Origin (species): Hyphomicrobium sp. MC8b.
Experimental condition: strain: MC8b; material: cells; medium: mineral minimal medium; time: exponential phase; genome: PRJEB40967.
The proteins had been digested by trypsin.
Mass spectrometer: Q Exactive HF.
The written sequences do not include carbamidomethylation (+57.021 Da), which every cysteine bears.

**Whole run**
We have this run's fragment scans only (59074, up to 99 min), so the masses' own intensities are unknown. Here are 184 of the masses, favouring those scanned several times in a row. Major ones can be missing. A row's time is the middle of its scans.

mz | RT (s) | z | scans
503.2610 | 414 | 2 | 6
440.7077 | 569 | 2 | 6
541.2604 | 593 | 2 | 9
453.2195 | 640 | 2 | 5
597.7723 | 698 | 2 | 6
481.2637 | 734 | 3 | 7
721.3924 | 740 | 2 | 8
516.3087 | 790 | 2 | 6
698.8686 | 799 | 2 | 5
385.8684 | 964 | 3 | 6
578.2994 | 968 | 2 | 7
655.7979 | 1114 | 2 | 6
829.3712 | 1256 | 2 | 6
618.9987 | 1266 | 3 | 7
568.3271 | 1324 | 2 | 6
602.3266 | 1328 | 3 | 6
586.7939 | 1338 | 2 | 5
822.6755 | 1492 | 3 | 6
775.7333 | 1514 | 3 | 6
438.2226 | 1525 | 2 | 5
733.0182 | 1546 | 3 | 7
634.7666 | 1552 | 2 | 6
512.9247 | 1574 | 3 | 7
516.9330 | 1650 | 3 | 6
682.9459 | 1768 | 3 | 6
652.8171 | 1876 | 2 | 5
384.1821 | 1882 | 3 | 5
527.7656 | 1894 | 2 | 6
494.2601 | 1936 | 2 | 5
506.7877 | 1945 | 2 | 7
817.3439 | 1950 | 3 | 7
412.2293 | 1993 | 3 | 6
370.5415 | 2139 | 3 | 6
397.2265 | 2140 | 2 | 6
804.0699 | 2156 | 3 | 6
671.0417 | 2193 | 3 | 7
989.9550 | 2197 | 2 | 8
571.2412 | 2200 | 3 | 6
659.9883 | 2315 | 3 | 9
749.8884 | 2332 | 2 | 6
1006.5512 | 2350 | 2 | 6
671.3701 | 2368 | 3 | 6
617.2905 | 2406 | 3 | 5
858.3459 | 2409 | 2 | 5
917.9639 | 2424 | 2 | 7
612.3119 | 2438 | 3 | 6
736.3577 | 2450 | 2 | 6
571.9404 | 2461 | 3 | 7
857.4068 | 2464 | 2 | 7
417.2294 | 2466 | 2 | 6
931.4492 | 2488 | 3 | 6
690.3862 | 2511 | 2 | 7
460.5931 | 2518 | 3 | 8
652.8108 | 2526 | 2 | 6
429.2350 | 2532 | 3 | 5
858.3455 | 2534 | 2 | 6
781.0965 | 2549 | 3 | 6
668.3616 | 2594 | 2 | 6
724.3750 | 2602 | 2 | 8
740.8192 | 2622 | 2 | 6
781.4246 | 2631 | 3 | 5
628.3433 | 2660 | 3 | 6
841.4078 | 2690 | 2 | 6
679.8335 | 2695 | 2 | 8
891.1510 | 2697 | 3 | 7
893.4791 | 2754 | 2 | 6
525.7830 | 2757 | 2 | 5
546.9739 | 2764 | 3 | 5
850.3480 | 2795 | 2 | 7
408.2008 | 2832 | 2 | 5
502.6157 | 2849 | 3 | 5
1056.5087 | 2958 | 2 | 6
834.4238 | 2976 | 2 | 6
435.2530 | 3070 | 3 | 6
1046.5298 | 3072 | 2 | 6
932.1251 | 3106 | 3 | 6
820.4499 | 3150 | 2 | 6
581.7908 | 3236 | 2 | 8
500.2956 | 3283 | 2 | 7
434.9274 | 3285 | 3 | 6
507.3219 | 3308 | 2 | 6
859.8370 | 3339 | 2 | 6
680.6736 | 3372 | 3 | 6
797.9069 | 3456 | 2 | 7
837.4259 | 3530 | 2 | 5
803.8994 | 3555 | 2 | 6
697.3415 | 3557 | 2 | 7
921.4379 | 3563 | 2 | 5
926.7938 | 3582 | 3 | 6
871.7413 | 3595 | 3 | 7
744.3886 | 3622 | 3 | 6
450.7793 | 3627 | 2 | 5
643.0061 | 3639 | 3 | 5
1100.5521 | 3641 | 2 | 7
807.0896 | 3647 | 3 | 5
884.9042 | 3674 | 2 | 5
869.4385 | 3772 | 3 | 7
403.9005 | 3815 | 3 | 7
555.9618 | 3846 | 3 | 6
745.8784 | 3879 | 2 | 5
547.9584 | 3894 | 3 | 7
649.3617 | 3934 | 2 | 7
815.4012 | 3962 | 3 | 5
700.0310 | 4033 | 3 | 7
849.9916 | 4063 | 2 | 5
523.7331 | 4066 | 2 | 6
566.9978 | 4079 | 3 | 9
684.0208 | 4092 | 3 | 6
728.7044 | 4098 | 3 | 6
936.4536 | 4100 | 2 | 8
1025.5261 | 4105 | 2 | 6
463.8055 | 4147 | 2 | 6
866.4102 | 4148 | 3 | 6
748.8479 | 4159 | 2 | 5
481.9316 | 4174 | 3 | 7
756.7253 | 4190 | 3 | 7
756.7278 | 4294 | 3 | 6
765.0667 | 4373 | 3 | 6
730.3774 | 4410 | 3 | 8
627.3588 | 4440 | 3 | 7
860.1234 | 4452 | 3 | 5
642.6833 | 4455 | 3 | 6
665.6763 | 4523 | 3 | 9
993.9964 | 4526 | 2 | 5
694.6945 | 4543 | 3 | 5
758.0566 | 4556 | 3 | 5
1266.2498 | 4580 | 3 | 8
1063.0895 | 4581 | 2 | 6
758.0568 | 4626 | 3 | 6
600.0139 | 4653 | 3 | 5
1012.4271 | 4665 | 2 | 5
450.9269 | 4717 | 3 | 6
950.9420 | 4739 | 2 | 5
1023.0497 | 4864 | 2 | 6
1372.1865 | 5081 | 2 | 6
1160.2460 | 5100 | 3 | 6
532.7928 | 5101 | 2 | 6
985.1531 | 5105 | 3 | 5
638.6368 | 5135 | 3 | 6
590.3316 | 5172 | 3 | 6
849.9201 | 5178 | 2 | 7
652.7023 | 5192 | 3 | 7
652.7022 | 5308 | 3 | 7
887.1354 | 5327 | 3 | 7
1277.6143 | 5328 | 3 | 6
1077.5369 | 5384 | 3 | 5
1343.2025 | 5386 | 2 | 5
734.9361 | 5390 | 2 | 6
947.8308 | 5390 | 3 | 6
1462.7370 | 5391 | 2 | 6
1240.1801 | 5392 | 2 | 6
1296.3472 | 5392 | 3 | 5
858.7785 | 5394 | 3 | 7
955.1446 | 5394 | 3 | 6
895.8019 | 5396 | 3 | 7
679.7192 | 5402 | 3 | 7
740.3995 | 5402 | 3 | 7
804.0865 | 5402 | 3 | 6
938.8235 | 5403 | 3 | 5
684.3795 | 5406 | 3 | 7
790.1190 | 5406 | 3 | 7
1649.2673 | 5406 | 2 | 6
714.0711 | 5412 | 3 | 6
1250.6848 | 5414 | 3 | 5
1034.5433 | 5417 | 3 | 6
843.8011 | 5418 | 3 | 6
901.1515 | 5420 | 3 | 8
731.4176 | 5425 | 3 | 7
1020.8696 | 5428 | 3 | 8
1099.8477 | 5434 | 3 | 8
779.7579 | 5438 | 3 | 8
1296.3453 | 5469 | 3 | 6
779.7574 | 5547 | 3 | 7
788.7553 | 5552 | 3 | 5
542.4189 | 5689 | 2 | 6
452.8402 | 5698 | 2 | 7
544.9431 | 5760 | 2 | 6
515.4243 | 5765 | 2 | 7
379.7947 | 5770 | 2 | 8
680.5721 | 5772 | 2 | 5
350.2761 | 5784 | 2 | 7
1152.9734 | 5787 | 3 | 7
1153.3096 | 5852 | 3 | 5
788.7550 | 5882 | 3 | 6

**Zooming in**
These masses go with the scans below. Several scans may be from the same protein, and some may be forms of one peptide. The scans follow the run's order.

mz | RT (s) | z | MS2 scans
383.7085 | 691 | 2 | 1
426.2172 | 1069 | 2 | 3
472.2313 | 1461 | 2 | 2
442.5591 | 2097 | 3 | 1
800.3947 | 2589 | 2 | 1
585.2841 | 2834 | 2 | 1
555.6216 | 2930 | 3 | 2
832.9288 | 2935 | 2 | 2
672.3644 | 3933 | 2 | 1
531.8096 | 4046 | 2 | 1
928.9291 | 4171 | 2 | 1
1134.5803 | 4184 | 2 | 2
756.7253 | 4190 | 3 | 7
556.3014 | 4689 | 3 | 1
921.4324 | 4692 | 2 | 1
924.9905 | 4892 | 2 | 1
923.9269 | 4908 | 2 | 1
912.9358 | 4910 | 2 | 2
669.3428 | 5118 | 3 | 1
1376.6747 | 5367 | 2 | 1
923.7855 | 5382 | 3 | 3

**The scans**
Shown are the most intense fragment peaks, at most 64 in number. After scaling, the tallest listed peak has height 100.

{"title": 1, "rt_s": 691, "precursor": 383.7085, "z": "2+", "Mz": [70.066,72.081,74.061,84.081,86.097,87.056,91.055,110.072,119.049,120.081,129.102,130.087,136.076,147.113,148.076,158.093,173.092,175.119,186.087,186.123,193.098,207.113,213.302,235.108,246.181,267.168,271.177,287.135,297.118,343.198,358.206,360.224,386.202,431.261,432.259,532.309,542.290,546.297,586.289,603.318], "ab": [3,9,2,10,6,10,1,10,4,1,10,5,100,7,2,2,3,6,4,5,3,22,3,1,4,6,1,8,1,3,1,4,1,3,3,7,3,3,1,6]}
Peptide: AYTANVK (prob. 0.85)
Annotated peaks: immonium V 72.08, immonium T 74.06, immonium K-NH3 84.08, immonium N 87.06, y1-H2O 129.10, y1-NH3 130.09, immonium Y 136.08, y1 147.11, int(AN-CO) 158.09, int(TA) 173.09, int(AN) 186.09, a2 207.11, b2 235.11, y2 246.18, int(TAN) 287.14, y3-NH3 343.20, y3 360.22, int(TANV) 386.20, y4 431.26, y5 532.31

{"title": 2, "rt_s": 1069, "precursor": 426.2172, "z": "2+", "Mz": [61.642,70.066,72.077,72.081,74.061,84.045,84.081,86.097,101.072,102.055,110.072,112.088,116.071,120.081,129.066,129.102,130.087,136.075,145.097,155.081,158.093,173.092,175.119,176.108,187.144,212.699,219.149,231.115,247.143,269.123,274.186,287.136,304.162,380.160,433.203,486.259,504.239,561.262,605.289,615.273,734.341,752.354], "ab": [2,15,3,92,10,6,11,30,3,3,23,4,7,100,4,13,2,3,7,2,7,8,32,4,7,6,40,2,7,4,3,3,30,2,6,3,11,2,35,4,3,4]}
Peptide: VFTAEER (prob. 0.99)
Annotated peaks: immonium V 72.08, immonium T 74.06, immonium E-H2O 84.05, immonium E 102.06, immonium R-NH3 112.09, immonium F 120.08, int(TA-CO) 145.10, int(TA-H2O) 155.08, y1-NH3 158.09, int(TA) 173.09, y1 175.12, a2 219.15, b2 247.14, y2-NH3 287.14, y2 304.16, y3 433.20, y4 504.24, y5 605.29, y6-H2O 734.34, y6 752.35

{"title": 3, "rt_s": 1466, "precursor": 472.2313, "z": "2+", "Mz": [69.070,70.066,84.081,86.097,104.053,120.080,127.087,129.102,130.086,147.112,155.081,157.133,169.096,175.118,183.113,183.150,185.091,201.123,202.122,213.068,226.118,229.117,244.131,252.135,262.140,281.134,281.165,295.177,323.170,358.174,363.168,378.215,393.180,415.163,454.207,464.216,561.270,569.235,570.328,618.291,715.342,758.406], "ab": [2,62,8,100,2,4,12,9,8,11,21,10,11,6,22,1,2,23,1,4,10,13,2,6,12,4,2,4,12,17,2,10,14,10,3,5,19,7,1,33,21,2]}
Peptide: IDPGPAMDK (prob. 0.99)
Annotated peaks: immonium P 70.07, immonium K-NH3 84.08, immonium L/I 86.10, immonium M 104.05, int(PG-CO) 127.09, y1-H2O 129.10, y1-NH3 130.09, y1 147.11, int(PG) 155.08, int(PA) 169.10, a2 201.12, int(GPA) 226.12, b2 229.12, y2-H2O 244.13, int(PGP) 252.14, y2 262.14, y5++ 281.13, int(PGPA) 323.17, y7++ 358.17, y3 393.18, int(PAMD) 415.16, int(PGPAM) 454.21, y4 464.22, y5 561.27, int(PGPAMD) 569.24, y6 618.29, y7 715.34

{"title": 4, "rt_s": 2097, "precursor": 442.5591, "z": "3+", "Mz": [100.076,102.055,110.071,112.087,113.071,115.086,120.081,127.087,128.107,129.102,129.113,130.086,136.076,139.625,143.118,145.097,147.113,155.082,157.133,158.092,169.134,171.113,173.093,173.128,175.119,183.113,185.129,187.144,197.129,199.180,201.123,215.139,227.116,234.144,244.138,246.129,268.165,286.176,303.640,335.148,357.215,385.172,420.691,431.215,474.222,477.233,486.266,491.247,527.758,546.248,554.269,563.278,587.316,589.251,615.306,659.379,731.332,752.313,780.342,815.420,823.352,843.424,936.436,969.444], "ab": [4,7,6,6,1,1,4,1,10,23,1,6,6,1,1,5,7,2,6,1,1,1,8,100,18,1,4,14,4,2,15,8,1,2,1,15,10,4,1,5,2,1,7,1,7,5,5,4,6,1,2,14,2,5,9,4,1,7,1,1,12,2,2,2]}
Peptide: SLATLAYDCRR (prob. 0.99)
Annotated peaks: immonium R-NH3 112.09, immonium R 129.11, immonium Y 136.08, int(AT-CO) 145.10, int(AT-H2O) 155.08, int(LA-CO) 157.13, y1-NH3 158.09, int(AT) 173.09, a2 173.13, y1 175.12, b2-H2O 183.11, int(LA) 185.13, int(TL-CO) 187.14, int(TL-H2O) 197.13, b2 201.12, int(TL) 215.14, y3++ 246.13, int(LAT-H2O) 268.17, int(LAT) 286.18, y4++ 303.64, int(ATLA) 357.22, y5++ 385.17, y6++ 420.69, y3-NH3 474.22, y7++ 477.23, y3 491.25, y8++ 527.76, y9-H2O++ 554.27, y9++ 563.28, y4-NH3 589.25, y5-NH3 752.31, y6-NH3 823.35, y7-NH3 936.44

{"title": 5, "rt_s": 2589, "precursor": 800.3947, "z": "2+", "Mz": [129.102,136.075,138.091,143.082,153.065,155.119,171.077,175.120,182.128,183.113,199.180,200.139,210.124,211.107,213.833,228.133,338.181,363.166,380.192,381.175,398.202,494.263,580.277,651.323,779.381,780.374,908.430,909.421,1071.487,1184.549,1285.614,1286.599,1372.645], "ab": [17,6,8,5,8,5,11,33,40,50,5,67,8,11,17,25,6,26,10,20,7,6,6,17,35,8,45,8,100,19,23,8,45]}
Peptide: QVSTIYEQANQYR (prob. 0.99)
Annotated peaks: immonium Y 136.08, y1 175.12, a2 200.14, b2-H2O 210.12, b2-NH3 211.11, b2 228.13, y2 338.18, b4-H2O 398.20, y4 580.28, y5 651.32, y6 779.38, y7 908.43, y8 1071.49, y9 1184.55, y10 1285.61, y11 1372.65

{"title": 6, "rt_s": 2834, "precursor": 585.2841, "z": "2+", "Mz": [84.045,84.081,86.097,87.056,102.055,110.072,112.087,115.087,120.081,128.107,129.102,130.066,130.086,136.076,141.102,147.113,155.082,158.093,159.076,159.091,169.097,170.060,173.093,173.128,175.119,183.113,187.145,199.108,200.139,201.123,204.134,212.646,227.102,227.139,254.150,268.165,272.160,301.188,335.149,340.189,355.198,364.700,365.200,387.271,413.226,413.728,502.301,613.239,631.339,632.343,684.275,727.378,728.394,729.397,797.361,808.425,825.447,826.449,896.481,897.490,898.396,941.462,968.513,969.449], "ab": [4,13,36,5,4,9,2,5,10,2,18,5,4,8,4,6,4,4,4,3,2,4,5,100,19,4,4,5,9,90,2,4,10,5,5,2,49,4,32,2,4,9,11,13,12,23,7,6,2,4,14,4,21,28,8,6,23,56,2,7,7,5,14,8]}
Against scan 4, the neutral mass is about 156.10 Da lighter. Shared peaks include that scan's b2 and y1. Shifted by that mass: that scan's y3 to 335.15 (y2 here).
Peptide: SLATLAYDCR (prob. 0.99)
Annotated peaks: immonium L/I 86.10, immonium R-NH3 112.09, immonium Y 136.08, int(AT-H2O) 155.08, y1-NH3 158.09, int(AT) 173.09, a2 173.13, y1 175.12, b2-H2O 183.11, b2 201.12, b3-H2O 254.15, b3 272.16, y2 335.15, b4-H2O 355.20, y4 613.24, y5 684.28, y6 797.36, y8 969.45
Likely co-fragmented peptide: SLAAPPEDRIV/2 at m/z 584.32, with y3 387.27, y4 502.30, y5 631.34, y6 728.39, y7 825.45, y8 896.48

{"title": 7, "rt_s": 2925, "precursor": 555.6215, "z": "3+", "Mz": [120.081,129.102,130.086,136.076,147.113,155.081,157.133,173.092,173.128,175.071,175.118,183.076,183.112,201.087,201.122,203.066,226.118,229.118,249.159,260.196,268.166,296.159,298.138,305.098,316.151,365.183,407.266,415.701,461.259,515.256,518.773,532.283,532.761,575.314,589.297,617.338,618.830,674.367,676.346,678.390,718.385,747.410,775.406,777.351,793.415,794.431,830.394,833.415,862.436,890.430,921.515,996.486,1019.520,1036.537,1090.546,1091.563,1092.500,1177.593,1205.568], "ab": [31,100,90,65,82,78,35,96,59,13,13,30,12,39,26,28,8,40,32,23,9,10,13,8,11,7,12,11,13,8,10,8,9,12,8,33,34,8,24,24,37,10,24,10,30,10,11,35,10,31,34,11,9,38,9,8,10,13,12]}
Peptide: EALDSLDKDRDFLK (prob. 0.99)
Annotated peaks: immonium F 120.08, y1-H2O 129.10, y1-NH3 130.09, y1 147.11, a2 173.09, int(SL-CO) 173.13, int(DS-CO) 175.07, b2-H2O 183.08, int(SL-H2O) 183.11, b2 201.09, int(SL) 201.12, int(DS) 203.07, int(LD) 229.12, y2 260.20, b3-H2O 296.16, int(LDS-H2O) 298.14, int(LDS) 316.15, y3 407.27, y7++ 461.26, int(DKDR) 515.26, y8++ 518.77, int(RDFL) 532.28, y9++ 575.31, y10++ 618.83, y11++ 676.35, y5 678.39, y6-H2O 775.41, y6 793.42, y7 921.52, y8-NH3 1019.52, y8 1036.54

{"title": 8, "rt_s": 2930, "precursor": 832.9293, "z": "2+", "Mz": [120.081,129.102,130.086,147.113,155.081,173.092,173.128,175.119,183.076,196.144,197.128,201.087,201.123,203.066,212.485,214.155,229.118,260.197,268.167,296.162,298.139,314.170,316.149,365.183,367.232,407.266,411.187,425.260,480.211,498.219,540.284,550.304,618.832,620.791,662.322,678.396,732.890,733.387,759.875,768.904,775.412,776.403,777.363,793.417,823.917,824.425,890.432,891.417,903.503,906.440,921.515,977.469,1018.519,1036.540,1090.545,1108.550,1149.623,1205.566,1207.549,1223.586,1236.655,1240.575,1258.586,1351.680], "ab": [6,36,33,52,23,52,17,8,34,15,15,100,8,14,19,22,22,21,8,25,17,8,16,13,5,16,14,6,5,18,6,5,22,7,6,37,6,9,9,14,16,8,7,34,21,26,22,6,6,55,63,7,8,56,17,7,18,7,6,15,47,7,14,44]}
The same neutral mass as scan 7, at another charge and at about the same time. Shared peaks include scan 7's y1, y2, y3, y5, y6, y7, y8 and y10++.
Peptide: EALDSLDKDRDFLK (prob. 0.99)
Annotated peaks: immonium F 120.08, y1-H2O 129.10, y1-NH3 130.09, y1 147.11, a2 173.09, int(SL-CO) 173.13, b2-H2O 183.08, b2 201.09, int(SL) 201.12, int(DS) 203.07, int(LD) 229.12, y2 260.20, b3-H2O 296.16, int(LDS-H2O) 298.14, b3 314.17, int(LDS) 316.15, y3 407.27, b4-H2O 411.19, b5-H2O 498.22, y10++ 618.83, b11-H2O++ 620.79, y5 678.40, y12++ 732.89, y12++ isotope 733.39, b13++ 759.88, y6-H2O 775.41, y6 793.42, p-H2O++ 823.92, p-H2O++ isotope 824.43, y7-H2O 903.50, y7 921.52, y8-H2O 1018.52, y8 1036.54, y9 1149.62, y10 1236.66, b11-H2O 1240.58, b11 1258.59, y11 1351.68

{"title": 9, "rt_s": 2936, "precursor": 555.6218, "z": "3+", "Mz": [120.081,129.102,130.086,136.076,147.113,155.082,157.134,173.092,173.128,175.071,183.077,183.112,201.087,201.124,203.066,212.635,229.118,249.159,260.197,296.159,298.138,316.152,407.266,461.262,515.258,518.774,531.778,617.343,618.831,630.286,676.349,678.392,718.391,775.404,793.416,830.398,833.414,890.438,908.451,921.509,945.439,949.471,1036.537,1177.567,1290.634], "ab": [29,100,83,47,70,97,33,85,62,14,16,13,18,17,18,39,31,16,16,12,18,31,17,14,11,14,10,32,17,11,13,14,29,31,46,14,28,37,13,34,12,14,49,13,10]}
The same neutral mass as scan 8, in a different charge state and at about the same time. Shared peaks include that scan's y1, y2, y3, y5, y6, y7, y8 and y10++.
Peptide: EALDSLDKDRDFLK (prob. 0.99)
Annotated peaks: immonium F 120.08, y1-H2O 129.10, y1-NH3 130.09, y1 147.11, a2 173.09, int(SL-CO) 173.13, int(DS-CO) 175.07, b2-H2O 183.08, int(SL-H2O) 183.11, b2 201.09, int(SL) 201.12, int(DS) 203.07, int(LD) 229.12, y2 260.20, b3-H2O 296.16, int(LDS-H2O) 298.14, int(LDS) 316.15, y3 407.27, y7++ 461.26, int(DKDR) 515.26, y8++ 518.77, y10++ 618.83, y11++ 676.35, y5 678.39, y6-H2O 775.40, y6 793.42, y7 921.51, y8 1036.54

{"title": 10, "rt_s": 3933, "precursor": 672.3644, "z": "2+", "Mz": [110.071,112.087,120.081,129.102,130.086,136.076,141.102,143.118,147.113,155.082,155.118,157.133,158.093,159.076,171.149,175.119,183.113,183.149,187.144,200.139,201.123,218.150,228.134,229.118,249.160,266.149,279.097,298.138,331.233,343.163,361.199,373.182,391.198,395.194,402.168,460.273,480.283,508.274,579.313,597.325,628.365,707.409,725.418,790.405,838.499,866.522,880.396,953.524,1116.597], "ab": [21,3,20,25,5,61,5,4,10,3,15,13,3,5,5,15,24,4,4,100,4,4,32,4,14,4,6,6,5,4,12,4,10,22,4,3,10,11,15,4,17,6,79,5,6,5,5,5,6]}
Peptide: NLYDLPPAELAK (prob. 0.99)
Annotated peaks: y1-H2O 129.10, y1-NH3 130.09, immonium Y 136.08, y1 147.11, a2 200.14, y2-NH3 201.12, y2 218.15, b2 228.13, int(DL) 229.12, int(PPA) 266.15, int(YD) 279.10, int(PAE) 298.14, y3 331.23, b3-H2O 373.18, b3 391.20, int(PPAE) 395.19, y4 460.27, int(PPAEL) 508.27, int(PPAELA) 579.31, y6 628.37, y7-H2O 707.41, y7 725.42, y8 838.50, y9 953.52, y10 1116.60

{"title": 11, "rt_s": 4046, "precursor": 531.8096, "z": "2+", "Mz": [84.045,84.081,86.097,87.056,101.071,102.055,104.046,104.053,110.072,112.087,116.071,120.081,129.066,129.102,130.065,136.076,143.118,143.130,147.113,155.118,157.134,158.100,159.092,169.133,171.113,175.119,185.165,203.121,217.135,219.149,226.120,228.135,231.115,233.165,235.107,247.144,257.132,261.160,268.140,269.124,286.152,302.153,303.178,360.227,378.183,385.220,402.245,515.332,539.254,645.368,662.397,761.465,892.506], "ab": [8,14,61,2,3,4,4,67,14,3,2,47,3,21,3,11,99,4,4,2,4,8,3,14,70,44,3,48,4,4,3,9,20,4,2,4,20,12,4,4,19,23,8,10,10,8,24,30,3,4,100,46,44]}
Peptide: AVMVFLVQR (prob. 0.99)
Annotated peaks: immonium Q-NH3 84.05, immonium L/I 86.10, immonium Q 101.07, immonium M 104.05, immonium R-NH3 112.09, immonium F 120.08, a2 143.12, b2 171.11, y1 175.12, int(VM-CO) 203.12, int(VF-CO) 219.15, int(VQ) 228.14, int(VM) 231.12, int(FL-CO) 233.17, int(VF) 247.14, int(FL) 261.16, y2-NH3 286.15, b3 302.15, y2 303.18, int(VFL) 360.23, int(MVF) 378.18, y3-NH3 385.22, y3 402.25, y4 515.33, y5-NH3 645.37, y5 662.40, y6 761.47, y7 892.51

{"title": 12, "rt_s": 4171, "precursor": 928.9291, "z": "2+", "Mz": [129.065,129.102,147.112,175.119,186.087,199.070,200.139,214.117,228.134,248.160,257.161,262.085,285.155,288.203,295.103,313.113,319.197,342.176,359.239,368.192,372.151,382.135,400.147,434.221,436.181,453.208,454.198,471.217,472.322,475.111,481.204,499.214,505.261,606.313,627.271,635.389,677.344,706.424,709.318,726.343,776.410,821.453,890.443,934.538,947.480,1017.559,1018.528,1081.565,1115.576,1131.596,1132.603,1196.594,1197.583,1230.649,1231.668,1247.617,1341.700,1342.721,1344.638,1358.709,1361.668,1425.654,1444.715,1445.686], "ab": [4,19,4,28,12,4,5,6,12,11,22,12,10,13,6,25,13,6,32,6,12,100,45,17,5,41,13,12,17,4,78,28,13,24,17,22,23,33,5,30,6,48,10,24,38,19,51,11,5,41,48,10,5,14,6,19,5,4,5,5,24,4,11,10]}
Peptide: AGGVM[Oxidation]NDDM[Oxidation]IDAYIALR (prob. 0.99)
Annotated peaks: b2 129.07, y1 175.12, b3 186.09, int(GGV) 214.12, a4 257.16, b4 285.16, y2 288.20, y3 359.24, b5-CH4SO 368.19, y4 472.32, y5 635.39, y6 706.42, y7 821.45, y8 934.54, y9 1081.57, y10-CH4SO 1132.60, y10 1196.59, y11-CH4SO 1247.62, y12-CH4SO 1361.67, y12 1425.65

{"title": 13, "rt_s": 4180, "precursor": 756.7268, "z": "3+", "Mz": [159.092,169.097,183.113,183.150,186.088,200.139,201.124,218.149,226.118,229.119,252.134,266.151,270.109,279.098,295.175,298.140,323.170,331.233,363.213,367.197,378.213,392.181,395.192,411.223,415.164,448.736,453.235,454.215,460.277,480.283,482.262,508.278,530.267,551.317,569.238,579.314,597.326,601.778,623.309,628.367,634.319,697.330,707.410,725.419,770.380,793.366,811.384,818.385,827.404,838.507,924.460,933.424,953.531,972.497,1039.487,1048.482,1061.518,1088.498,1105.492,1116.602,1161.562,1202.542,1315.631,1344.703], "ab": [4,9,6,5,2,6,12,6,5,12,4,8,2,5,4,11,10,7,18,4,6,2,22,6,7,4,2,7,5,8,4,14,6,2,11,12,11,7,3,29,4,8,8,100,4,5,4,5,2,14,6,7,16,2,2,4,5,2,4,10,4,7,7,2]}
Compared with scan 10, this peptide measures about 924.44 Da heavier. Recurring here: that scan's y2, y3, y4, y6, y7, y8, y9 and y10. Moved by the same mass: scan 10's b3 to 1315.63 (b12 here).
Peptide: IDPGPAMDKNLYDLPPAELAK (prob. 0.99)
Annotated peaks: int(PA) 169.10, y2-H2O 200.14, a2 201.12, y2 218.15, int(GPA) 226.12, b2 229.12, int(PGP) 252.13, int(PPA) 266.15, int(DPG) 270.11, int(YD) 279.10, int(PAE) 298.14, int(PGPA) 323.17, y3 331.23, y7++ 363.21, int(LYD) 392.18, int(PPAE) 395.19, int(PAEL) 411.22, int(PAMD) 415.16, b9-H2O++ 454.22, y4 460.28, int(PAELA) 482.26, int(PPAEL) 508.28, int(PGPAMD) 569.24, int(PPAELA) 579.31, y6 628.37, y7-H2O 707.41, y7 725.42, y8 838.51, y9 953.53, b10 1039.49, b20++ 1061.52, y10 1116.60, b12 1315.63

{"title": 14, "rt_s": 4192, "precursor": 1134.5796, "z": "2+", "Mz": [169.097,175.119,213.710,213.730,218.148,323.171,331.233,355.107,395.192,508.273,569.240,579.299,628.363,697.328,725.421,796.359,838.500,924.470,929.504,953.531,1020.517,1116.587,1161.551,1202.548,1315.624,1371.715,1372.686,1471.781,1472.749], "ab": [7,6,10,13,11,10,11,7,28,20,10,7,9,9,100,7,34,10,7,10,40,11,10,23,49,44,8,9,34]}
The same neutral mass as scan 13, in a different charge state and at about the same time. Shared peaks include that scan's b12, y2, y3, y6, y7, y8, y9 and y10.
Peptide: IDPGPAMDKNLYDLPPAELAK (prob. 0.90)
Annotated peaks: int(PA) 169.10, y2 218.15, int(PGPA) 323.17, y3 331.23, int(PPAE) 395.19, int(PPAEL) 508.27, int(PGPAMD) 569.24, y6 628.36, y7 725.42, y8 838.50, y9 953.53, y19++ 1020.52, y10 1116.59, b12 1315.62

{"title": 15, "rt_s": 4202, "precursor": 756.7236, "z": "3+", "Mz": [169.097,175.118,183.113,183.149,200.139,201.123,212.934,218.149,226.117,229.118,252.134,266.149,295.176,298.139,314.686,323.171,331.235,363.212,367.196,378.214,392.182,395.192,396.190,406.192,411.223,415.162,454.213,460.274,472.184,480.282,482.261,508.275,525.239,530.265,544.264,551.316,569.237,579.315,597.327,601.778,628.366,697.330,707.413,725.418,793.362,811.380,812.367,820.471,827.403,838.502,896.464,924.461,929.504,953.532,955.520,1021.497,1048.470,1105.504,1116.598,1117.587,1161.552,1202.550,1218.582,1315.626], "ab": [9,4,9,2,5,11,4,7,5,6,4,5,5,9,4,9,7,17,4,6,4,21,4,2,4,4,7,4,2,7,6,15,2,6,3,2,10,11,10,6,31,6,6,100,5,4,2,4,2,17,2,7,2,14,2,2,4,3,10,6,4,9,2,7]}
Same neutral mass as scan 14, in a different charge state and at about the same time. Recurring here: scan 14's b12, y2, y3, y6, y7, y8, y9 and y10.
Peptide: IDPGPAMDKNLYDLPPAELAK (prob. 0.90)
Annotated peaks: int(PA) 169.10, y2-H2O 200.14, a2 201.12, y2 218.15, int(GPA) 226.12, b2 229.12, int(PGP) 252.13, int(PPA) 266.15, int(PAE) 298.14, y6++ 314.69, int(PGPA) 323.17, y3 331.24, y7++ 363.21, int(LYD) 392.18, int(PPAE) 395.19, int(PAEL) 411.22, int(PAMD) 415.16, b9-H2O++ 454.21, y4 460.27, int(PAELA) 482.26, int(PPAEL) 508.28, int(PGPAMD) 569.24, int(PPAELA) 579.32, y6 628.37, y7-H2O 707.41, y7 725.42, y8 838.50, y9 953.53, y10 1116.60, b12 1315.63

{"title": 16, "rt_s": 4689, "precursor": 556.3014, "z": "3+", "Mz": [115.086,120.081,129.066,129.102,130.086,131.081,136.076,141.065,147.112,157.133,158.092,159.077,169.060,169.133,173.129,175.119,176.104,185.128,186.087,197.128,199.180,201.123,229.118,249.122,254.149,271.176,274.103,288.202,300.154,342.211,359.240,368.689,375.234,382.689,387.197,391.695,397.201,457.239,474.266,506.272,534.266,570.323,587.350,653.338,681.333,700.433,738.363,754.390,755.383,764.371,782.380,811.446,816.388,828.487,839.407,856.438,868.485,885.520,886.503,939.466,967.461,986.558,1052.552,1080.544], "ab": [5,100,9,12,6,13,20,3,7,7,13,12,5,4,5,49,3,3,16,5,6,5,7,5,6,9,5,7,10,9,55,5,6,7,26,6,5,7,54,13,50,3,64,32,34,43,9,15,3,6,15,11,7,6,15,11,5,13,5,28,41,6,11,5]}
Peptide: RSE[Methyl]FFTGQLLDALR (prob. 0.35); alternatively R[Methyl]SEFFTGQLLDALR (prob. 0.25); alternatively R[Methyl]SEFFTGQLLDAIR (prob. 0.25)
Annotated peaks, taking the likeliest candidate: immonium F 120.08, int(TG-CO) 131.08, int(TG-H2O) 141.07, int(AL-CO) 157.13, y1-NH3 158.09, int(TG) 159.08, y1 175.12, int(AL) 185.13, int(GQ) 186.09, int(LD-CO) 201.12, int(LD) 229.12, int(FT) 249.12, y2-NH3 271.18, y2 288.20, int(LDA) 300.15, y3-NH3 342.21, y3 359.24, b6-H2O++ 382.69, b3 387.20, b6++ 391.70, y4-NH3 457.24, y4 474.27, a4 506.27, b4 534.27, y5-NH3 570.32, y5 587.35, a5 653.34, b5 681.33, y6 700.43, a6 754.39, b6-H2O 764.37, b6 782.38, y7 828.49, b7 839.41, y8-NH3 868.49, y8 885.52, a8 939.47, b8 967.46, y9 986.56, a9 1052.55, b9 1080.54

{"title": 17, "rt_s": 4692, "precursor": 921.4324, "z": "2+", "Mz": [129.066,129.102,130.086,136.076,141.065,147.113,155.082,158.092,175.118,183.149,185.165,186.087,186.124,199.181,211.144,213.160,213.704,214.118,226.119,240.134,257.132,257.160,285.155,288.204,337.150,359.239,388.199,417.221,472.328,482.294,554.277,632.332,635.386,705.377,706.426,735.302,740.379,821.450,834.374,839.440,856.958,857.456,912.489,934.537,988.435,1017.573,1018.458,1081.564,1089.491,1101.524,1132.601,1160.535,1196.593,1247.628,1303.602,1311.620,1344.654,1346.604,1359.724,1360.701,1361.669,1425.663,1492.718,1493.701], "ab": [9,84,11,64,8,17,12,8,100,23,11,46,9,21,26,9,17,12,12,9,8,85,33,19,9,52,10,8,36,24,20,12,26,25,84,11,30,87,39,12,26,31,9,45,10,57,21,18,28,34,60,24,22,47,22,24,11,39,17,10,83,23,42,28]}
Peptide: AGGVMNDDM[Oxidation]IDAYIALR via the M+1 peak (prob. 0.99)
Annotated peaks: b2 129.07, immonium Y 136.08, a3 158.09, y1 175.12, b3 186.09, int(GGV) 214.12, a4 257.16, b4 285.16, y2 288.20, y3 359.24, y4 472.33, y5 635.39, y6 706.43, y7 821.45, y8 934.54, y9-CH4SO 1017.57, y9 1081.56, y10-CH4SO 1132.60, y10 1196.59, y11-CH4SO 1247.63, y11 1311.62, y12-CH4SO 1361.67, y12 1425.66

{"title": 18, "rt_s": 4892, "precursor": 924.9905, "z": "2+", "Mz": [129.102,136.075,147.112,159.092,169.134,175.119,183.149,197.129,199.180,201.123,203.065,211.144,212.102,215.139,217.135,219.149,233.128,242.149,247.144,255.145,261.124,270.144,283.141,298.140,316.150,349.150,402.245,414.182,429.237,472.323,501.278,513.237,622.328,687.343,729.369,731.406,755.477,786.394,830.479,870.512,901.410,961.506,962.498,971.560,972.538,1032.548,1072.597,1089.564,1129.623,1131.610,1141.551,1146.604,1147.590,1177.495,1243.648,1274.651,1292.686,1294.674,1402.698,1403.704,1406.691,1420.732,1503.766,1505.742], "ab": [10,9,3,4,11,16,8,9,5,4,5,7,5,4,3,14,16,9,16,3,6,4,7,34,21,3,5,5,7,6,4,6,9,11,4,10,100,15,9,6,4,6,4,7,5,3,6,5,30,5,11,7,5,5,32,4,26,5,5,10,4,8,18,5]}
Peptide: FVVPYPGGAMVTVQ[Deamidated]IGGR (prob. 0.95)
Annotated peaks: immonium Y 136.08, y1 175.12, int(PGG) 212.10, a2 219.15, b2 247.14, int(PGGA) 283.14, y4 402.25, int(PGGAM) 414.18, int(VTVQ[Deamidated]) 429.24, y13++ 622.33, y7 731.41, y8 830.48, y9 961.51, y10 1032.55, y11 1089.56, y12 1146.60, y13 1243.65, y14 1406.69, y15 1503.77

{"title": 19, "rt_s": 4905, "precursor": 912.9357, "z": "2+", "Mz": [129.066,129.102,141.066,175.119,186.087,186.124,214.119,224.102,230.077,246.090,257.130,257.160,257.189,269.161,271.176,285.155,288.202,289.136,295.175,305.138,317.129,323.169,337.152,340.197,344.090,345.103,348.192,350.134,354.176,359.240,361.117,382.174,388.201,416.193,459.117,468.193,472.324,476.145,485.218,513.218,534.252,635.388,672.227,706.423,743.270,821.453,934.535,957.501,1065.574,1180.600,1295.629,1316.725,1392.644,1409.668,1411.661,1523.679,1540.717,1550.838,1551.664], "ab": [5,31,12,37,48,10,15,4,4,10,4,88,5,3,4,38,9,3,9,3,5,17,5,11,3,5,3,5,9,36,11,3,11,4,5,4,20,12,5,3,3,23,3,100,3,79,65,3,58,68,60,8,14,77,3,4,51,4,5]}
Compared with scan 12, this peptide measures about 31.99 Da lighter. The peaks in common include scan 12's y1, y2, y3, y4, y5, y6, y7 and y8.
Peptide: AGGVMNDDMIDAYIALR (prob. 0.99)
Annotated peaks: b2 129.07, y1 175.12, b3 186.09, int(GGV) 214.12, int(ND) 230.08, int(MN) 246.09, a4 257.16, y2-NH3 271.18, b4 285.16, y2 288.20, int(NDD) 345.10, int(AYI) 348.19, int(DAY) 350.13, y3 359.24, int(MND) 361.12, a5 388.20, b5 416.19, y4 472.32, int(MNDD) 476.15, y5 635.39, y6 706.42, b8-NH3 743.27, y7 821.45, y8 934.54, y9 1065.57, y10 1180.60, y11 1295.63, y12-NH3 1392.64, y12 1409.67, y13-NH3 1523.68, y13 1540.72

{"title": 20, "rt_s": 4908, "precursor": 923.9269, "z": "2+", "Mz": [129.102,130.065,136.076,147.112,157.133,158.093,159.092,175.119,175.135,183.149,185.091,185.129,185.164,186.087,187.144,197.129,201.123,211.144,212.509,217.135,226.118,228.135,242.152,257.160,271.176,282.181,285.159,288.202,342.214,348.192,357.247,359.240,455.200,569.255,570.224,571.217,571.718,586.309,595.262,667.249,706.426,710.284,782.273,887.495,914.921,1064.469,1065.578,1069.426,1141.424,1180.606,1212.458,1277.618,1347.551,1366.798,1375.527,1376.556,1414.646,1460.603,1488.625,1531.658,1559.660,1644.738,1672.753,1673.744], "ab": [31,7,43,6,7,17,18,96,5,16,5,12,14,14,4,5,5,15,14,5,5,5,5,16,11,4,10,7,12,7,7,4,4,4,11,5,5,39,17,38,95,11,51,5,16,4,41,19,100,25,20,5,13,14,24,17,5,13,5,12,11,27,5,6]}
Against scan 19, this peptide measures about 21.98 Da heavier. Recurring here: that scan's b3, b4, y1, y2, y3, y6, y9 and y10.
Peptide: AGGVMNDDMIDAYIALR plus a sodium ion in place of a proton (+21.982 Da), site not determined (prob. 0.90)
Annotated peaks: immonium Y 136.08, int(IA-CO) 157.13, a3 158.09, y1 175.12, int(IA) 185.13, b3 186.09, a4 257.16, y2-NH3 271.18, b4 285.16, y2 288.20, y3-NH3 342.21, int(AYI) 348.19, y3 359.24, b7 667.25, y6 706.43, b8 782.27, p-H2O++ 914.92, y9 1065.58, b11 1141.42, y10 1180.61, b12 1212.46, b13 1375.53, y12-NH3 1414.65, b14 1488.63, a15 1531.66, b15 1559.66, y14-NH3 1644.74, b16 1672.75, b16 isotope 1673.74

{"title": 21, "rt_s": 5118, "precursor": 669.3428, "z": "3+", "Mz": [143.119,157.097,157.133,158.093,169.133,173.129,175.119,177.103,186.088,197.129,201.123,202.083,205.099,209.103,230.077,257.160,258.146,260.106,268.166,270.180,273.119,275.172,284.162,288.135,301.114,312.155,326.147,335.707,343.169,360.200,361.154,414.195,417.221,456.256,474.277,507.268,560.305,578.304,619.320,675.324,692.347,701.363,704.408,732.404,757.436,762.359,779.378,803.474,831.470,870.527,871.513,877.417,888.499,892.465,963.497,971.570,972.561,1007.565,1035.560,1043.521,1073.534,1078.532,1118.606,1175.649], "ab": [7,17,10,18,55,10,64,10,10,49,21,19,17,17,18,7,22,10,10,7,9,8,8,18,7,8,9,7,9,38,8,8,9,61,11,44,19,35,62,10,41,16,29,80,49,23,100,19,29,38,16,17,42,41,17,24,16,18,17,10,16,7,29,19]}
Peptide: LGVTMQAINDALSNAFGQR (prob. 0.99)
Annotated peaks: a2 143.12, y1-NH3 158.09, y1 175.12, int(GVT) 258.15, b3 270.18, int(SNA) 273.12, int(NDA) 301.11, y3-NH3 343.17, y3 360.20, int(TMQ) 361.15, int(AIND) 414.20, y4 507.27, y5 578.30, y6-NH3 675.32, y6 692.35, b7 701.36, y7-NH3 762.36, y7 779.38, y8 892.47, y9 963.50, b10 1043.52, y10 1078.53

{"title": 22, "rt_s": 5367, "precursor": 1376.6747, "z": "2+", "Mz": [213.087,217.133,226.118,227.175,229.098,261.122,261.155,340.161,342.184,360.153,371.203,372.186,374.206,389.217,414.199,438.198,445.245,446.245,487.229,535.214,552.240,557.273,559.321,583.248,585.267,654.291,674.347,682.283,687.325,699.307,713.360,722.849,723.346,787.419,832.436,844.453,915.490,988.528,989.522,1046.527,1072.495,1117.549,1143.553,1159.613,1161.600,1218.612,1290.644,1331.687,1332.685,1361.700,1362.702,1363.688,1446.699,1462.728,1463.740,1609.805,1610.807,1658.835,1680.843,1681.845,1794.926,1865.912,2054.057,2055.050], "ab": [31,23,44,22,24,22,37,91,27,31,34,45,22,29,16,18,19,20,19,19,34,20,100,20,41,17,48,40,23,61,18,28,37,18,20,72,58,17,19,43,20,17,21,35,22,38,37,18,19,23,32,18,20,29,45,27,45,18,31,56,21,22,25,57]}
Peptide: FPDPGANPYLAFTAMLMAGLDGIQNK (prob. 0.99)
Annotated peaks: int(PD) 213.09, a2 217.13, int(PGA) 226.12, int(PY) 261.12, y2 261.16, int(PGAN) 340.16, b3 360.15, y3-H2O 371.20, y3-NH3 372.19, int(PYL) 374.21, y3 389.22, int(DGIQ) 414.20, int(PDPGA) 438.20, int(PYLA) 445.25, int(PDPGAN) 552.24, a6 557.27, y5 559.32, b6 585.27, y6 674.35, b7-NH3 682.28, b7 699.31, y14-NH3++ 723.35, y7 787.42, y8 844.45, y9 915.49, y10 1046.53, b10 1072.50, b11 1143.55, y11 1159.61, y12 1290.64, y13 1361.70, y13 isotope 1362.70, y15 1609.81, y15 isotope 1610.81, y16 1680.84, y16 isotope 1681.85, y19 2054.06, y19 isotope 2055.05

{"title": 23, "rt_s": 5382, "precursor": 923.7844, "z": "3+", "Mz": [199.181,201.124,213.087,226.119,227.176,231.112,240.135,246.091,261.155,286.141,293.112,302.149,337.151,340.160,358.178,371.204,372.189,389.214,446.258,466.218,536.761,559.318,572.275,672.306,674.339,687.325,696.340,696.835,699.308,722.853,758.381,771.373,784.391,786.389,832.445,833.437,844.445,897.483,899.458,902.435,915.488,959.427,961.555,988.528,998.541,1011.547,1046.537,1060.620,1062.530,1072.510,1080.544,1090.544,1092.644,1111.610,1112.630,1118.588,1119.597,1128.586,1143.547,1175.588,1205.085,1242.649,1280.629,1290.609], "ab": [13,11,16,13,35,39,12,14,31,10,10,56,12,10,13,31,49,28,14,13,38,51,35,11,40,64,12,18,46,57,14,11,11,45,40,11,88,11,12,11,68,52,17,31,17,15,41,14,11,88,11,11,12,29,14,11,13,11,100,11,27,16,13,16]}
Peptide: FPDPGANPYLAFTAM[Oxidation]LMAGLDGIQNK via the M+1 peak (prob. 0.95); alternatively FPDPGANPYLAFTAMLM[Oxidation]AGLDGIQNK via the M+1 peak (prob. 0.05)
Positional isomers that this scan does not fully resolve.
Annotated peaks, taking the likeliest candidate: int(PD) 213.09, int(PGA) 226.12, y2 261.16, int(GLD) 286.14, int(PGAN) 340.16, y3-H2O 371.20, y3-NH3 372.19, y3 389.21, y5 559.32, y6 674.34, b7 699.31, y8 844.45, y9-H2O 897.48, y9 915.49, b9 959.43, y10 1046.54, b10 1072.51, b11 1143.55, y12-CH4SO 1242.65, b12 1290.61

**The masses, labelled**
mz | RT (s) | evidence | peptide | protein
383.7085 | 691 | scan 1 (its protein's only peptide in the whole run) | AYTANVK | 40-residue YVTN family beta-propeller repeat protein (N0B3V0) (rests on one peptide)
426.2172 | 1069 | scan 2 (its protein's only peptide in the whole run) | VFTAEER | acpS (rests on one peptide)
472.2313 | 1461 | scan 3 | IDPGPAMDK | Glutamine synthetase (A0A1I7N2D0)
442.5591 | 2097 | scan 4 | SLATLAYDCRR | Lytic murein transglycosylase (A0A1I7MTL7)
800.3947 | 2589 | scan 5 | QVSTIYEQANQYR | Multidrug efflux pump (A0A1I7NFI2)
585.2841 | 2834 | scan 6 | SLATLAYDCR | Lytic murein transglycosylase (A0A1I7MTL7)
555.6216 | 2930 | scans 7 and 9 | EALDSLDKDRDFLK | Glutamine synthetase (A0A1I7N2D0)
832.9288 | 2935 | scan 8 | EALDSLDKDRDFLK | Glutamine synthetase (A0A1I7N2D0)
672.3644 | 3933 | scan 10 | NLYDLPPAELAK | Glutamine synthetase (A0A1I7N2D0)
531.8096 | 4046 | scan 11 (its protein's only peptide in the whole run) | AVMVFLVQR | sfsA (rests on one peptide)
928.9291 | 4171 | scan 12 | AGGVM[Oxidation]NDDM[Oxidation]IDAYIALR | Glutamine synthetase (A0A1I7N2D0)
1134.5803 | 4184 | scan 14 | IDPGPAMDKNLYDLPPAELAK | Glutamine synthetase (A0A1I7N2D0)
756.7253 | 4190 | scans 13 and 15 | IDPGPAMDKNLYDLPPAELAK | Glutamine synthetase (A0A1I7N2D0)
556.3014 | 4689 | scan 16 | RSE[Methyl]FFTGQLLDALR (site uncertain) | Lytic murein transglycosylase (A0A1I7MTL7)
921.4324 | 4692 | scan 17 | AGGVMNDDM[Oxidation]IDAYIALR via the M+1 peak | Glutamine synthetase (A0A1I7N2D0)
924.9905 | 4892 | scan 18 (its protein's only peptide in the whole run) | FVVPYPGGAMVTVQ[Deamidated]IGGR | GDSL-like Lipase/Acylhydrolase family protein (A0A1I7NEC0) (rests on one peptide)
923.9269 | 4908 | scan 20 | AGGVMNDDMIDAYIALR with a sodium ion in place of a proton (+21.982 Da) (unlocalised) | Glutamine synthetase (A0A1I7N2D0)
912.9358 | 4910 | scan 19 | AGGVMNDDMIDAYIALR | Glutamine synthetase (A0A1I7N2D0)
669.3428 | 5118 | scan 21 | LGVTMQAINDALSNAFGQR | Multidrug efflux pump (A0A1I7NFI2)
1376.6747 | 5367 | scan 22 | FPDPGANPYLAFTAMLMAGLDGIQNK | Glutamine synthetase (A0A1I7N2D0)
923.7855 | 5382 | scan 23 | FPDPGANPYLAFTAM[Oxidation]LMAGLDGIQNK via the M+1 peak (site uncertain) | Glutamine synthetase (A0A1I7N2D0)

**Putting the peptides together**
- Scans 3, 7, 8, 9, 10, 12, 13, 14, 15, 17, 19, 20, 22 and 23: 6 peptides of Glutamine synthetase (SAMN04488557_1075, A0A1I7N2D0, Hyphomicrobium facile). These scans cover residues 361-407 and 417-447 of its 469 residues.
- Scans 4, 6 and 16: 3 peptides of Lytic murein transglycosylase (SAMN04488557_0080, A0A1I7MTL7, Hyphomicrobium facile). These scans cover residues 154-177 of its 281 residues.
- Scans 5 and 21: 2 peptides of Multidrug efflux pump (SAMN04488557_1947, A0A1I7NFI2, Hyphomicrobium facile). These scans cover residues 718-749 of its 1049 residues.